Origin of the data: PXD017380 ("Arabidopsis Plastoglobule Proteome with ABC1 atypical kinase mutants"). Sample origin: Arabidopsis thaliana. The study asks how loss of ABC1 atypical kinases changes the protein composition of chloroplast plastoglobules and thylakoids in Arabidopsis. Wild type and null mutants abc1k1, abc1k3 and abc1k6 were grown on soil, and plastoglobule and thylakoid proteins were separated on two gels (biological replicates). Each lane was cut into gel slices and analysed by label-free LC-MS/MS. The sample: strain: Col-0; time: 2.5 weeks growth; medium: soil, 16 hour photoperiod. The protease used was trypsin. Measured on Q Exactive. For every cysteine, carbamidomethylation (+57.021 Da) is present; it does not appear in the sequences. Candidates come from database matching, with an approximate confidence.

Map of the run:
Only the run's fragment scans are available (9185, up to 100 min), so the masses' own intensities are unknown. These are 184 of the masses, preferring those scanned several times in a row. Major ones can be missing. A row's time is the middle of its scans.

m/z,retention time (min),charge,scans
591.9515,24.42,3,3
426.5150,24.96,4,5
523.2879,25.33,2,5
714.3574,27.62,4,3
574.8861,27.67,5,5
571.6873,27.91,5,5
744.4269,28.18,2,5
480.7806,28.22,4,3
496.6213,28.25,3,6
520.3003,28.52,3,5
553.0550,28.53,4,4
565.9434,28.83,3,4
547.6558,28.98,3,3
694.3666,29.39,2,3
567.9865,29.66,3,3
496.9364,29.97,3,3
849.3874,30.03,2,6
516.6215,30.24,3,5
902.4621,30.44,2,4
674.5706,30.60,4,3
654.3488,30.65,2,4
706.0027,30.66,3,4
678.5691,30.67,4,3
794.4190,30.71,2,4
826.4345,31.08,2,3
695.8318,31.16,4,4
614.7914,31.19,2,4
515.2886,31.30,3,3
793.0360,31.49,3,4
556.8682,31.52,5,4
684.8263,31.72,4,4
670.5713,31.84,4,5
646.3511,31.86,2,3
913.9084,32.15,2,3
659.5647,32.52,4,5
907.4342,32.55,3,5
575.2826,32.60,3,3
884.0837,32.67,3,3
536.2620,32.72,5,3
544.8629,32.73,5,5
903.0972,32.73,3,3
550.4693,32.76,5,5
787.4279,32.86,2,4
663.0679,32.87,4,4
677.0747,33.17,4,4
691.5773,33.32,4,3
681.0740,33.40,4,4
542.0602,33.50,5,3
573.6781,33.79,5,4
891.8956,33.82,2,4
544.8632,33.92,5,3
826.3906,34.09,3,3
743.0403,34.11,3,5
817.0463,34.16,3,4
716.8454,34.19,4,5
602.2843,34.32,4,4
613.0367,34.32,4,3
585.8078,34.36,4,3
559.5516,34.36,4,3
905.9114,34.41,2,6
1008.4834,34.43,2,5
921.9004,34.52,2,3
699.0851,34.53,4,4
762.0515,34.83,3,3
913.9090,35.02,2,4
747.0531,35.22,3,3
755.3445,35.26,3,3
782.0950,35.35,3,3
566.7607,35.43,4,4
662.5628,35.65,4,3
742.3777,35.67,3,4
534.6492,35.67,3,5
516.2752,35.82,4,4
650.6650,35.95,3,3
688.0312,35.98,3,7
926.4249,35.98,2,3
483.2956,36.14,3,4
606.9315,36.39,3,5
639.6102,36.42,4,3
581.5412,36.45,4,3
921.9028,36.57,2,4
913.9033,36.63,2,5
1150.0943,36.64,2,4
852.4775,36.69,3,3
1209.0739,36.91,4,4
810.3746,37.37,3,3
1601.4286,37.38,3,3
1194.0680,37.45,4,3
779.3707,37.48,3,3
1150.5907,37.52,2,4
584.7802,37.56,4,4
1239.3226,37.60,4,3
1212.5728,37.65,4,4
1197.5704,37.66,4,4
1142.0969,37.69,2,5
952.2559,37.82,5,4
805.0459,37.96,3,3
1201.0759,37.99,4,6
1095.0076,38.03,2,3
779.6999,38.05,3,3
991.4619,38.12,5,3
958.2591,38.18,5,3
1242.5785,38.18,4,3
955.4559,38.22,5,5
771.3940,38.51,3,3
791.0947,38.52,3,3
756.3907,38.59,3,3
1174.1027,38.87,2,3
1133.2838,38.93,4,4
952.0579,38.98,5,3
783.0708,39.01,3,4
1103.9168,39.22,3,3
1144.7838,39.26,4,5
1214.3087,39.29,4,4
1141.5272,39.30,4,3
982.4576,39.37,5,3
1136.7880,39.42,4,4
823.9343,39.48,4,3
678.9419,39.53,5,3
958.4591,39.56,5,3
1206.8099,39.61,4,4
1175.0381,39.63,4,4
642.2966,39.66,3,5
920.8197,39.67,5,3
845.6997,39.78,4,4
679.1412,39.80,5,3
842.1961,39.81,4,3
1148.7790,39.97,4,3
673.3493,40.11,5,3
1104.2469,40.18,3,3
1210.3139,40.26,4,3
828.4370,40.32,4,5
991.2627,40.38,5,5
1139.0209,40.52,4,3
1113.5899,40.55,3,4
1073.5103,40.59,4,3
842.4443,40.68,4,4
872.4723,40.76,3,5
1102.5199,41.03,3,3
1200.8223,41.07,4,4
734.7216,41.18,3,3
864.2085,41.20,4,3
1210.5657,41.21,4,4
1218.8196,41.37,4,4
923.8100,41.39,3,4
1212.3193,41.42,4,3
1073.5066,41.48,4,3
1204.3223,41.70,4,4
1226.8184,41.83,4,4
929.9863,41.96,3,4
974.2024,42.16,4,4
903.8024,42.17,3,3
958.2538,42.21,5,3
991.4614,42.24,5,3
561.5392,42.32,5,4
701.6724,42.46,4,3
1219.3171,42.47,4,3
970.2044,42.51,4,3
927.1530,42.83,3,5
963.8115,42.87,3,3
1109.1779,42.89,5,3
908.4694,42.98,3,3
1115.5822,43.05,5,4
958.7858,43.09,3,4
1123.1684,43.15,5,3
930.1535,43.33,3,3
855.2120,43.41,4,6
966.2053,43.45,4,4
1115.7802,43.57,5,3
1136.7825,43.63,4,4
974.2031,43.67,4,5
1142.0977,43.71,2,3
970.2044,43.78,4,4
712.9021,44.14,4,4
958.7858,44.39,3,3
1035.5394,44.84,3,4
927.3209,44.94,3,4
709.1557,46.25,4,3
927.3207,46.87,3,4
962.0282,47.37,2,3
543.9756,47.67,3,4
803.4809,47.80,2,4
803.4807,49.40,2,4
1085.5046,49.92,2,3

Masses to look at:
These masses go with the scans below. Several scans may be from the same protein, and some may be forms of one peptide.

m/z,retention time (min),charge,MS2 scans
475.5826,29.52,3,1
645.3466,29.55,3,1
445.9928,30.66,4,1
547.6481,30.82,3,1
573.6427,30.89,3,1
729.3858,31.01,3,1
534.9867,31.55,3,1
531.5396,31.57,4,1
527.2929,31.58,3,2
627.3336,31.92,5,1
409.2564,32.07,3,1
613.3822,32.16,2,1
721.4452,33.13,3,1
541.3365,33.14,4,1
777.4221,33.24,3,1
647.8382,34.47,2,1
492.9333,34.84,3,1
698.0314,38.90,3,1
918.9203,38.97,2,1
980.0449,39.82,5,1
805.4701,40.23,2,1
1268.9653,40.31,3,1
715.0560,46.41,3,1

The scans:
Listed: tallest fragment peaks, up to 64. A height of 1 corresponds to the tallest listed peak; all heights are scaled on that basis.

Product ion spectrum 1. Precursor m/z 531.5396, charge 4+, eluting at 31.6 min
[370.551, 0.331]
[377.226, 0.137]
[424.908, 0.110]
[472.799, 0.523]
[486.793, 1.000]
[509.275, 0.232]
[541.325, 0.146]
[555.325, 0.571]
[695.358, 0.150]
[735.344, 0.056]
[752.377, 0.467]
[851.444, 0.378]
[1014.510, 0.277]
Best candidate: RRPPTGPPLHYVGPFEFR (confidence 90%)
Labelled peaks: 695.358: y5, 752.377: y6, 851.444: y7, 1014.510: y8, 486.793: b9²⁺, 555.325: b10²⁺, 370.551: b10³⁺, 424.908: b11³⁺, 735.344: y6-NH3

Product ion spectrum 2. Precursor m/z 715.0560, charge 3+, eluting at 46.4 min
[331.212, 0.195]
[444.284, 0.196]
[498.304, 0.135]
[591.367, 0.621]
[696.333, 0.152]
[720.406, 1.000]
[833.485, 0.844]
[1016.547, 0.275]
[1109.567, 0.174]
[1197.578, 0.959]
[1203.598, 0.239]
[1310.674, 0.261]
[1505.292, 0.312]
Best candidate: LGVYTAKDYADILEFLVGR (confidence 90%)
Labelled peaks: 331.212: y3, 444.284: y4, 591.367: y5, 720.406: y6, 833.485: y7, 1197.578: b11, 1310.674: b12

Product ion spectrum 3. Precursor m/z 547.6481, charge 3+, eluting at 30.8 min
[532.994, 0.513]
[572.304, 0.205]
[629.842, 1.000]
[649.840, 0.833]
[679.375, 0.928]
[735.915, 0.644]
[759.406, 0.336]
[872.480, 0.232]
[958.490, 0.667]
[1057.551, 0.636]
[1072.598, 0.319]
Best candidate: AVLVGESLIKQSDPGK (confidence 90%)
Labelled peaks: 759.406: y7, 872.480: y8, 1072.598: y10, 629.842: y12²⁺, 679.375: y13²⁺, 735.915: y14²⁺

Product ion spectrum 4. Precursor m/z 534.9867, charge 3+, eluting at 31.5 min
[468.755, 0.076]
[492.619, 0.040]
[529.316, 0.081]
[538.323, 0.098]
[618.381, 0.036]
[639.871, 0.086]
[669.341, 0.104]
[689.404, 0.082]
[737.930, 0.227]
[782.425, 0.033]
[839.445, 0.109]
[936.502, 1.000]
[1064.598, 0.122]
Best candidate: KPVTLKPGIMSYLR (confidence 99%)
Labelled peaks: 669.341: y5, 782.425: y6, 839.445: y7, 936.502: y8, 468.755: y8²⁺, 1064.598: y9, 639.871: y11²⁺, 689.404: y12²⁺, 737.930: y13²⁺, 529.316: p-NH3³⁺

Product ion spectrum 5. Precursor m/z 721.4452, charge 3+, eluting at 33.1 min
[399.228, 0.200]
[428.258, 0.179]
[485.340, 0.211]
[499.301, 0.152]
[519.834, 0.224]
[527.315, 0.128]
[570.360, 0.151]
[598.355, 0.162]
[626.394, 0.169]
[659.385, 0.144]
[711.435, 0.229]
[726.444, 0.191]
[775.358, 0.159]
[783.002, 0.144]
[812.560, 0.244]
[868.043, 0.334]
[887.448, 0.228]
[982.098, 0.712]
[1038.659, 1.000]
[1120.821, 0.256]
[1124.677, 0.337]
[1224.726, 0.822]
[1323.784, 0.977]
Best candidate: AKDLAVLKVDAPETLLKPIK (confidence 99%)
Labelled peaks: 485.340: y4, 812.560: y7, 1038.659: y9, 519.834: y9²⁺, 1224.726: y11, 1323.784: y12, 726.444: y13²⁺, 783.002: y14²⁺, 868.043: y16²⁺, 982.098: y18²⁺, 428.258: b4, 598.355: b6, 711.435: b7, 527.315: b10²⁺, 1124.677: b11, 570.360: a6, 399.228: DLAV internal

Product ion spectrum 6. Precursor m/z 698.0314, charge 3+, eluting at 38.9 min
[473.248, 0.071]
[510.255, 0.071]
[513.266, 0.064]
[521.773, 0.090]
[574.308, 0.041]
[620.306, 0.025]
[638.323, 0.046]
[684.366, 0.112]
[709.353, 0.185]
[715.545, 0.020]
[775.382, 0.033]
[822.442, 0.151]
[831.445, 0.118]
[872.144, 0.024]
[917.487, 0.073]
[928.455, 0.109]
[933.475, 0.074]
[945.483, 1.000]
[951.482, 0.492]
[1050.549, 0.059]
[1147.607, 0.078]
Best candidate: GILREDFNPVEIAQAYEK (confidence 99%)
Labelled peaks: 510.255: y4, 638.323: y5, 709.353: y6, 822.442: y7, 951.482: y8, 1050.549: y9, 1147.607: y10, 574.308: y10²⁺, 684.366: b6, 831.445: b7, 945.483: b8, 473.248: b8²⁺, 521.773: b9²⁺, 620.306: y5-H2O, 933.475: y8-H2O, 928.455: b8-NH3, 513.266: b9-NH3²⁺, 917.487: a8

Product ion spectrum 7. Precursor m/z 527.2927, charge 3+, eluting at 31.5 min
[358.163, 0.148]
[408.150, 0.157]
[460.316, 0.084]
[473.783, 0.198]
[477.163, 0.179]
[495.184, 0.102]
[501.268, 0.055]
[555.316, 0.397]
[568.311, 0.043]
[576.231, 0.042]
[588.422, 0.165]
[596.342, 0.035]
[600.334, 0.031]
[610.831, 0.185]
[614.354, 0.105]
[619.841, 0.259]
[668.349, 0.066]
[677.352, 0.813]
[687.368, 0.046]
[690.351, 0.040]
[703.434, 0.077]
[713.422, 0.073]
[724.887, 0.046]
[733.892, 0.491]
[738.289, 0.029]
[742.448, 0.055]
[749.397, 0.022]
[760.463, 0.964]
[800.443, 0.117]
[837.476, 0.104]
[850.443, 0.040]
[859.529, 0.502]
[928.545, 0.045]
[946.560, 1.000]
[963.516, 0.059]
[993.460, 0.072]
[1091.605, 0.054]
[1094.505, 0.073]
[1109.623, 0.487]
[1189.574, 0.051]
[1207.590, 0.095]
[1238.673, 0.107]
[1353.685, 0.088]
Best candidate: ILDEYSVGDKVTLK (confidence 99%)
Labelled peaks: 460.316: y4, 703.434: y6, 760.463: y7, 859.529: y8, 946.560: y9, 473.783: y9²⁺, 1109.623: y10, 555.316: y10²⁺, 1238.673: y11, 619.841: y11²⁺, 1353.685: y12, 677.352: y12²⁺, 733.892: y13²⁺, 742.448: y7-H2O, 928.545: y9-H2O, 1091.605: y10-H2O, 610.831: y11-H2O²⁺, 668.349: y12-H2O²⁺, 724.887: y13-H2O²⁺, 358.163: LDE internal

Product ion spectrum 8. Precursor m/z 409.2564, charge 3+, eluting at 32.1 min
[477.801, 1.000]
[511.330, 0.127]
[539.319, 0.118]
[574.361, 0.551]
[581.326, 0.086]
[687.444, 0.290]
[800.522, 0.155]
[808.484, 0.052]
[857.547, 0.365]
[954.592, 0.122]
Best candidate: TGLPGLIAEVKK (confidence 90%)
Labelled peaks: 574.361: y5, 687.444: y6, 800.522: y7, 857.547: y8, 954.592: y9, 477.801: y9²⁺, 539.319: b6, 581.326: PGLIAE internal

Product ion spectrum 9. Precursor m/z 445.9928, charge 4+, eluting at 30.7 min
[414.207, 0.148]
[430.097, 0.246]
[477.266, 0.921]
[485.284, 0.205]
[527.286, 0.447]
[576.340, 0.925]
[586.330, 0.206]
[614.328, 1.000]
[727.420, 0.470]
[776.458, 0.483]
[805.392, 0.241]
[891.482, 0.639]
Best candidate: TVRQELYDSLVSKDK (confidence 99%)
Labelled peaks: 477.266: y4, 576.340: y5, 776.458: y7, 891.482: y8, 485.284: b4, 614.328: b5, 727.420: b6, 586.330: a5

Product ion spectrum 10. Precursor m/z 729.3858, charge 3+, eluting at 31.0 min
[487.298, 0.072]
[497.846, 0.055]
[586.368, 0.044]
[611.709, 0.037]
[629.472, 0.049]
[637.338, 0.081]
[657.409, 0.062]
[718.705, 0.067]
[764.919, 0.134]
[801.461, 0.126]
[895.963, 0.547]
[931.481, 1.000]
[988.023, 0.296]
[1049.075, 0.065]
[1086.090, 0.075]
Best candidate: NPIAFDRVPGGSSSGSAVAVAAR (confidence 90%)
Labelled peaks: 487.298: y5, 586.368: y6, 657.409: y7, 801.461: y9, 637.338: y15²⁺, 764.919: y17²⁺, 895.963: y19²⁺, 931.481: y20²⁺, 988.023: y21²⁺

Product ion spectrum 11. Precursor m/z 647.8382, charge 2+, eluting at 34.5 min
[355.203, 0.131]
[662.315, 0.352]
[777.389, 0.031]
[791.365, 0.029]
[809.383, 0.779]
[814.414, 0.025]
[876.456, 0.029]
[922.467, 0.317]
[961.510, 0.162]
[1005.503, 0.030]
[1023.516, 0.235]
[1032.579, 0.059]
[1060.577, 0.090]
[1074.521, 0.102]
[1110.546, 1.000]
Best candidate: AISTLFGRDVSE (confidence 99%)
Labelled peaks: 662.315: y6, 809.383: y7, 922.467: y8, 1023.516: y9, 1110.546: y10, 961.510: b9, 1060.577: b10, 791.365: y7-H2O, 1005.503: y9-H2O, 355.203: b4-H2O

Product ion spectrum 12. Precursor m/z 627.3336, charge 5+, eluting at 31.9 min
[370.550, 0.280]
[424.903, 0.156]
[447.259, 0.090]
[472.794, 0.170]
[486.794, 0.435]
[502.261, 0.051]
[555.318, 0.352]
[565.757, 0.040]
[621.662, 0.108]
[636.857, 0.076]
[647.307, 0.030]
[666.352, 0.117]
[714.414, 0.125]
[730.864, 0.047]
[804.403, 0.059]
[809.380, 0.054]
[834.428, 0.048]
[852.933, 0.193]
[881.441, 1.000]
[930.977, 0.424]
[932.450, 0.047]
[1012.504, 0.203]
Compared with scan 1, this peptide measures about 1009.50 Da heavier. Shared peaks include that scan's b9²⁺, b10²⁺, b10³⁺ and b11³⁺.
Best candidate: RRPPTGPPLHYVGPFEFRLQNEGNTPR (confidence 90%)
Labelled peaks: 666.352: y11²⁺, 730.864: y12²⁺, 804.403: y13²⁺, 852.933: y14²⁺, 881.441: y15²⁺, 930.977: y16²⁺, 1012.504: y17²⁺, 486.794: b9²⁺, 555.318: b10²⁺, 370.550: b10³⁺, 636.857: b11²⁺, 424.903: b11³⁺

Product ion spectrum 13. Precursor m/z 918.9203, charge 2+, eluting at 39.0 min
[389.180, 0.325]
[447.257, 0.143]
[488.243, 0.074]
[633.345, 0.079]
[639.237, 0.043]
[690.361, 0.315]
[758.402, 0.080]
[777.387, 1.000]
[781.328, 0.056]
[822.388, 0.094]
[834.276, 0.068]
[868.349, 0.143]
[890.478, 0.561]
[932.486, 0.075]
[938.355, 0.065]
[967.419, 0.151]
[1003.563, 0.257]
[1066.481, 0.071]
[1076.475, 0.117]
Best candidate: NEGST(+79.97)GHAILCDNLKK (confidence 35%); alternatively NEGS(+79.97)TGHAILCDNLKK (confidence 25%)
Labelled peaks (first sequence): 777.387: y6, 890.478: y7, 1003.563: y8, 834.276: b8

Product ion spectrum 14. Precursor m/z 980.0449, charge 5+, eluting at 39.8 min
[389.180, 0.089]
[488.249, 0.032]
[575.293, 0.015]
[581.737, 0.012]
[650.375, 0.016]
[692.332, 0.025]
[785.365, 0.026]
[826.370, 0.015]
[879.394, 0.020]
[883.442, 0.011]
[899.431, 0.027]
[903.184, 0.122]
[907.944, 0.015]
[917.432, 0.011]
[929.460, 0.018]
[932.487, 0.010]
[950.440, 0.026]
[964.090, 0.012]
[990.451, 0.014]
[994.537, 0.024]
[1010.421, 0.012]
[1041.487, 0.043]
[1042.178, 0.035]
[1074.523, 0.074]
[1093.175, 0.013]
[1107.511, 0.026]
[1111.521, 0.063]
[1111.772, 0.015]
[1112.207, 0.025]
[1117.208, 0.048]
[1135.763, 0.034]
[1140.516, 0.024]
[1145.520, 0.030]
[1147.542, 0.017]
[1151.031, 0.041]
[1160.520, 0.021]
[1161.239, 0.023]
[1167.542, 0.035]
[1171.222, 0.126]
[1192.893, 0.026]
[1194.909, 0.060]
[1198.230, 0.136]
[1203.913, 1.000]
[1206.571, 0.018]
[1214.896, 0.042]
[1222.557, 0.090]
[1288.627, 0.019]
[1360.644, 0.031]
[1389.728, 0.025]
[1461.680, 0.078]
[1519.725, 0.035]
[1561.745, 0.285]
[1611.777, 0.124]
Best candidate: none found

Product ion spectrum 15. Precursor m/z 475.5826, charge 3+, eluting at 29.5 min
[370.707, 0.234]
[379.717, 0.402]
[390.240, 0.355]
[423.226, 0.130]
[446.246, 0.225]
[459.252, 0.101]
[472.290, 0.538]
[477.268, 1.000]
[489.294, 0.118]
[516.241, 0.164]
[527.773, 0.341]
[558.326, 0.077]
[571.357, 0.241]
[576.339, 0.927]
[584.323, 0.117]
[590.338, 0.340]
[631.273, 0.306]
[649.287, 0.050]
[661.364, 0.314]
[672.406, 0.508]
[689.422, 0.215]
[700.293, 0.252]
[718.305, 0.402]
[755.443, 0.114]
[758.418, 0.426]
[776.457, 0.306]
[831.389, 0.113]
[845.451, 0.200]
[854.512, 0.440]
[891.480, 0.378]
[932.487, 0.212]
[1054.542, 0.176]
Compared with scan 9, the neutral mass is about 356.22 Da lighter. Shared peaks include scan 9's y4, y5, y7 and y8.
Best candidate: QELYDSLVSKDK (confidence 99%)
Labelled peaks: 390.240: y3, 477.268: y4, 576.339: y5, 689.422: y6, 776.457: y7, 891.480: y8, 446.246: y8²⁺, 1054.542: y9, 527.773: y9²⁺, 584.323: y10²⁺, 649.287: b5, 459.252: y4-H2O, 558.326: y5-H2O, 672.406: y6-NH3, 516.241: b4-H2O, 631.273: b5-H2O, 718.305: b6-H2O, 831.389: b7-H2O

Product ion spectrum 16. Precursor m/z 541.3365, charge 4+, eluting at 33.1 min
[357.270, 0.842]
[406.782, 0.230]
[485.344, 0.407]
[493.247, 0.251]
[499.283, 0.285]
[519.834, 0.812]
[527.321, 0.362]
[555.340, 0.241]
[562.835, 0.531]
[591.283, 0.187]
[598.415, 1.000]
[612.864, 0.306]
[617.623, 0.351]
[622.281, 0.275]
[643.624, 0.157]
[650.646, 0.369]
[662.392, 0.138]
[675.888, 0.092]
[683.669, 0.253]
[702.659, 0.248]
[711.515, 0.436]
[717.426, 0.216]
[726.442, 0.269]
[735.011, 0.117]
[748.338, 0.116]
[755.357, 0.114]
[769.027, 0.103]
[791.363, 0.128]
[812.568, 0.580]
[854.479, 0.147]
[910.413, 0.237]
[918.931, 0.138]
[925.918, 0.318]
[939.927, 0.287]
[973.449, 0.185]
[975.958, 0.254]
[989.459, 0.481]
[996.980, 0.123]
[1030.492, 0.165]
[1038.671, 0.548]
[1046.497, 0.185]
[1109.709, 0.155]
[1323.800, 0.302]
Same neutral mass as scan 5, at another charge and at about the same time. Shared peaks include scan 5's b10²⁺, y4, y7, y9, y9²⁺, y12 and y13²⁺.
Best candidate: AKDLAVLKVDAPETLLKPIK (confidence 90%)
Labelled peaks: 485.344: y4, 711.515: y6, 812.568: y7, 406.782: y7²⁺, 1038.671: y9, 519.834: y9²⁺, 1109.709: y10, 555.340: y10²⁺, 612.864: y11²⁺, 1323.800: y12, 662.392: y12²⁺, 726.442: y13²⁺, 499.283: b5, 527.321: b10²⁺, 562.835: b11²⁺, 675.888: b13²⁺, 717.426: y13-H2O²⁺

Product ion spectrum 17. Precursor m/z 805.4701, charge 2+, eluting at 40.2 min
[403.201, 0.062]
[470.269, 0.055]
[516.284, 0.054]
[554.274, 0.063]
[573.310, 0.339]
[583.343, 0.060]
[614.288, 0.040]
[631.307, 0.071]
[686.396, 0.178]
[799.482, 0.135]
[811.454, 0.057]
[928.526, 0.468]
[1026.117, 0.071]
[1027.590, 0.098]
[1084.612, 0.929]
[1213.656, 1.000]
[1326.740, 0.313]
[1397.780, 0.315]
Best candidate: VLAIEGVELIGINNR (confidence 99%)
Labelled peaks: 403.201: y3, 516.284: y4, 573.310: y5, 686.396: y6, 799.482: y7, 928.526: y8, 1027.590: y9, 1084.612: y10, 1213.656: y11, 1326.740: y12, 1397.780: y13, 583.343: b6, 811.454: b8

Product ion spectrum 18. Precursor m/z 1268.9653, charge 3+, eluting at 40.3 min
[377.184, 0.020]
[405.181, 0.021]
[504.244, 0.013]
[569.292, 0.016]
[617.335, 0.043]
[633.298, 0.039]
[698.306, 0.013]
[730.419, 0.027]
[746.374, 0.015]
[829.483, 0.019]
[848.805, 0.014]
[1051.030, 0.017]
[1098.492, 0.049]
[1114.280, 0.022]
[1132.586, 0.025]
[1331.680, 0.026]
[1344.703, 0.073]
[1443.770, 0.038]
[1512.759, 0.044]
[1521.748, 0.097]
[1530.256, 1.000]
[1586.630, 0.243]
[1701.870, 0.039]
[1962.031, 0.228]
Best candidate: M(+15.99)TGVVEIPEGNGSGVVWDGQGYIVTNYHVIGNALSR (confidence 90%)
Labelled peaks: 617.335: y6, 730.419: y7, 829.483: y8, 1344.703: y12, 1443.770: y13, 1962.031: y18, 1331.680: y25²⁺, 1530.256: y29²⁺, 405.181: b4, 504.244: b5, 633.298: b6, 746.374: b7, 1521.748: y29-NH3²⁺, 569.292: b6-CH4SO, 377.184: a4

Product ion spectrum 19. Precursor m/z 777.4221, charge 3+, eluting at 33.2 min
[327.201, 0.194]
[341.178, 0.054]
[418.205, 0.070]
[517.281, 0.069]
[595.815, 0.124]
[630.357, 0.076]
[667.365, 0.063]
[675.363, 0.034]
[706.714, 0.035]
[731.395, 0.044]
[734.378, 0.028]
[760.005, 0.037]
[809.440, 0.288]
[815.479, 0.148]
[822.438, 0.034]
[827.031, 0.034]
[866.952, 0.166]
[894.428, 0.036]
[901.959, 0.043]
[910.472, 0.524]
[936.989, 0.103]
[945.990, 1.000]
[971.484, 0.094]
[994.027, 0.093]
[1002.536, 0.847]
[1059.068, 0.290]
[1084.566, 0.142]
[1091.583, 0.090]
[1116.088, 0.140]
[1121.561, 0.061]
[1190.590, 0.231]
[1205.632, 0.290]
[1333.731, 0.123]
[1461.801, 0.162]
Best candidate: VNILASDGVQKNFEGKLVGADR (confidence 99%)
Labelled peaks: 418.205: y4, 517.281: y5, 630.357: y6, 815.479: y8, 1091.583: y10, 1205.632: y11, 1333.731: y12, 667.365: y12²⁺, 1461.801: y13, 731.395: y13²⁺, 809.440: y15²⁺, 866.952: y16²⁺, 910.472: y17²⁺, 945.990: y18²⁺, 1002.536: y19²⁺, 1059.068: y20²⁺, 1116.088: y21²⁺, 327.201: b3, 901.959: y17-NH3²⁺, 936.989: y18-H2O²⁺, 994.027: y19-NH3²⁺

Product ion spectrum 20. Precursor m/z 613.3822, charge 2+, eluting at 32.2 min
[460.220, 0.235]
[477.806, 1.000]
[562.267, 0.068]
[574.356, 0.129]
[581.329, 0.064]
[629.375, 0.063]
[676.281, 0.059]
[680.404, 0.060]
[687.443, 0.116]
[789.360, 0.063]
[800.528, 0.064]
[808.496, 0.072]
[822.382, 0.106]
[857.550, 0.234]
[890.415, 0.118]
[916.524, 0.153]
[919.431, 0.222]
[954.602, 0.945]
The same neutral mass as scan 8, at another charge and at about the same time. The peaks in common include scan 8's y5, y6, y7, y8, y9 and y9²⁺.
Best candidate: TGLPGLIAEVKK (confidence 90%)
Labelled peaks: 574.356: y5, 687.443: y6, 800.528: y7, 857.550: y8, 954.602: y9, 477.806: y9²⁺, 581.329: PGLIAE internal

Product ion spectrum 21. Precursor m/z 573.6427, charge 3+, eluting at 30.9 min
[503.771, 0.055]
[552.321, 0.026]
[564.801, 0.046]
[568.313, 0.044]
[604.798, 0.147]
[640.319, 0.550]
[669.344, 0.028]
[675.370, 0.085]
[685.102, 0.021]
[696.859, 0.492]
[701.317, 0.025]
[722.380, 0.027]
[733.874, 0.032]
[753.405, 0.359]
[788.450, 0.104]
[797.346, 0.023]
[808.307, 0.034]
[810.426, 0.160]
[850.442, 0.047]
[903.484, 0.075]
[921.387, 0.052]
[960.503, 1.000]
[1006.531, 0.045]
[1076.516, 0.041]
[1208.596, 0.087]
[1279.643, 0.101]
Against scan 19, the neutral mass is about 611.34 Da lighter. Moved by the same mass, divided by the ion's charge: scan 19's y12 to 722.380 (y6 here), y15²⁺ to 503.771 (y9²⁺ here), y17²⁺ to 604.798 (y11²⁺ here), y18²⁺ to 640.319 (y12²⁺ here), y19²⁺ to 696.859 (y13²⁺ here).
Best candidate: VNILASDGVQKNFEGK (confidence 99%)
Labelled peaks: 722.380: y6, 850.442: y7, 1006.531: y9, 503.771: y9²⁺, 1208.596: y11, 604.798: y11²⁺, 1279.643: y12, 640.319: y12²⁺, 696.859: y13²⁺, 753.405: y14²⁺, 810.426: y15²⁺

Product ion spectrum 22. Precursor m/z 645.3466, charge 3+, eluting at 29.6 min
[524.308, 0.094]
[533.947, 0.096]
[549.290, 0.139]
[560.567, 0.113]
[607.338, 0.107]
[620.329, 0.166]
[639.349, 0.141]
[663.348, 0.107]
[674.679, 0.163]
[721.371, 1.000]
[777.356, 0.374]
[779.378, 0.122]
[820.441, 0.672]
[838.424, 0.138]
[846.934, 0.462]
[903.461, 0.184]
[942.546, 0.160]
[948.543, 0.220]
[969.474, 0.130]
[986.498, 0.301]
Best candidate: KIWNDTEVKVTATCIR (confidence 99%)
Labelled peaks: 549.290: y4, 620.329: y5, 721.371: y6, 820.441: y7, 948.543: y8, 524.308: y9²⁺, 639.349: y11²⁺, 846.934: y14²⁺, 903.461: y15²⁺, 986.498: b8, 607.338: b10²⁺, 838.424: y14-NH3²⁺, 969.474: b8-NH3

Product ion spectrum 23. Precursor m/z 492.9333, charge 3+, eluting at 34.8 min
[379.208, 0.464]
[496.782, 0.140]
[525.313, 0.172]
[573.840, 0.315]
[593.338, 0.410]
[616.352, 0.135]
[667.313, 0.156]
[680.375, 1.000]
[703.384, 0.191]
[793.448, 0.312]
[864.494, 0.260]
Best candidate: QSDPGKAISTLFGR (confidence 99%)
Labelled peaks: 379.208: y3, 593.338: y5, 680.375: y6, 793.448: y7, 864.494: y8, 525.313: y10²⁺, 573.840: y11²⁺, 667.313: b7-NH3

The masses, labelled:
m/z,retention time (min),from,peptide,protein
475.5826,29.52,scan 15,QELYDSLVSKDK,ASP5
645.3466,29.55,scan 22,KIWNDTEVKVTATCIR,aspartate-semialdehyde dehydrogenase (A0A7G2DQT5)
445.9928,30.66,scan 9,TVRQELYDSLVSKDK,ASP5
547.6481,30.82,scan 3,AVLVGESLIKQSDPGK,indole-3-glycerol-phosphate synthase (A0A7G2FGM4)
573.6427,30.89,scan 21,VNILASDGVQKNFEGK,DEGP8
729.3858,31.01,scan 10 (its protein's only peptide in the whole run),NPIAFDRVPGGSSSGSAVAVAAR,AMI1 (rests on one peptide)
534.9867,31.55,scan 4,KPVTLKPGIMSYLR,PNSB2
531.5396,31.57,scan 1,RRPPTGPPLHYVGPFEFR,indole-3-glycerol-phosphate synthase (A0A7G2FGM4)
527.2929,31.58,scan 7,ILDEYSVGDKVTLK,DEGP8
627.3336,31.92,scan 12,RRPPTGPPLHYVGPFEFRLQNEGNTPR,indole-3-glycerol-phosphate synthase (A0A7G2FGM4)
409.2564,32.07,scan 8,TGLPGLIAEVKK,indole-3-glycerol-phosphate synthase (A0A7G2FGM4)
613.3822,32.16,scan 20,TGLPGLIAEVKK,indole-3-glycerol-phosphate synthase (A0A7G2FGM4)
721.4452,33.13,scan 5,AKDLAVLKVDAPETLLKPIK,DEGP8
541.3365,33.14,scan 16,AKDLAVLKVDAPETLLKPIK,DEGP8
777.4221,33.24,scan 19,VNILASDGVQKNFEGKLVGADR,DEGP8
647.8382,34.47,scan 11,AISTLFGRDVSE,indole-3-glycerol-phosphate synthase (A0A7G2FGM4)
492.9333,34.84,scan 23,QSDPGKAISTLFGR,indole-3-glycerol-phosphate synthase (A0A7G2FGM4)
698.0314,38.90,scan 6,GILREDFNPVEIAQAYEK,indole-3-glycerol-phosphate synthase (A0A7G2FGM4)
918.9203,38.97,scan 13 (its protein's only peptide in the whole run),NEGST(+79.97)GHAILCDNLKK (only a guess),"ABCA12, if the peptide is right (rests on one peptide)"
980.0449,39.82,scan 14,unknown,-
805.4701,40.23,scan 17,VLAIEGVELIGINNR,indole-3-glycerol-phosphate synthase (A0A7G2FGM4)
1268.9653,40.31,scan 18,M(+15.99)TGVVEIPEGNGSGVVWDGQGYIVTNYHVIGNALSR,DEGP8
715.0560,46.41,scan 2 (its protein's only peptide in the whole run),LGVYTAKDYADILEFLVGR,FAB2 (rests on one peptide)

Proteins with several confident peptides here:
- Scans 1, 3, 6, 8, 11, 12, 17, 20 and 23: 8 peptides of indole-3-glycerol-phosphate synthase (AT9943_LOCUS21613, A0A7G2FGM4). These scans cover residues 184-210, 260-271, 277-294, 388-402 and 455-482 of its 482 residues.
- Scans 5, 7, 16, 18, 19 and 21: 5 peptides of Protease Do-like 8, chloroplastic (DEGP8, Q9LU10). These scans cover residues 144-179, 190-231 and 416-429 of its 448 residues.
- Scans 9 and 15: 2 peptides of Aspartate aminotransferase, chloroplastic (ASP5, P46248). These scans cover residues 372-386 of its 453 residues.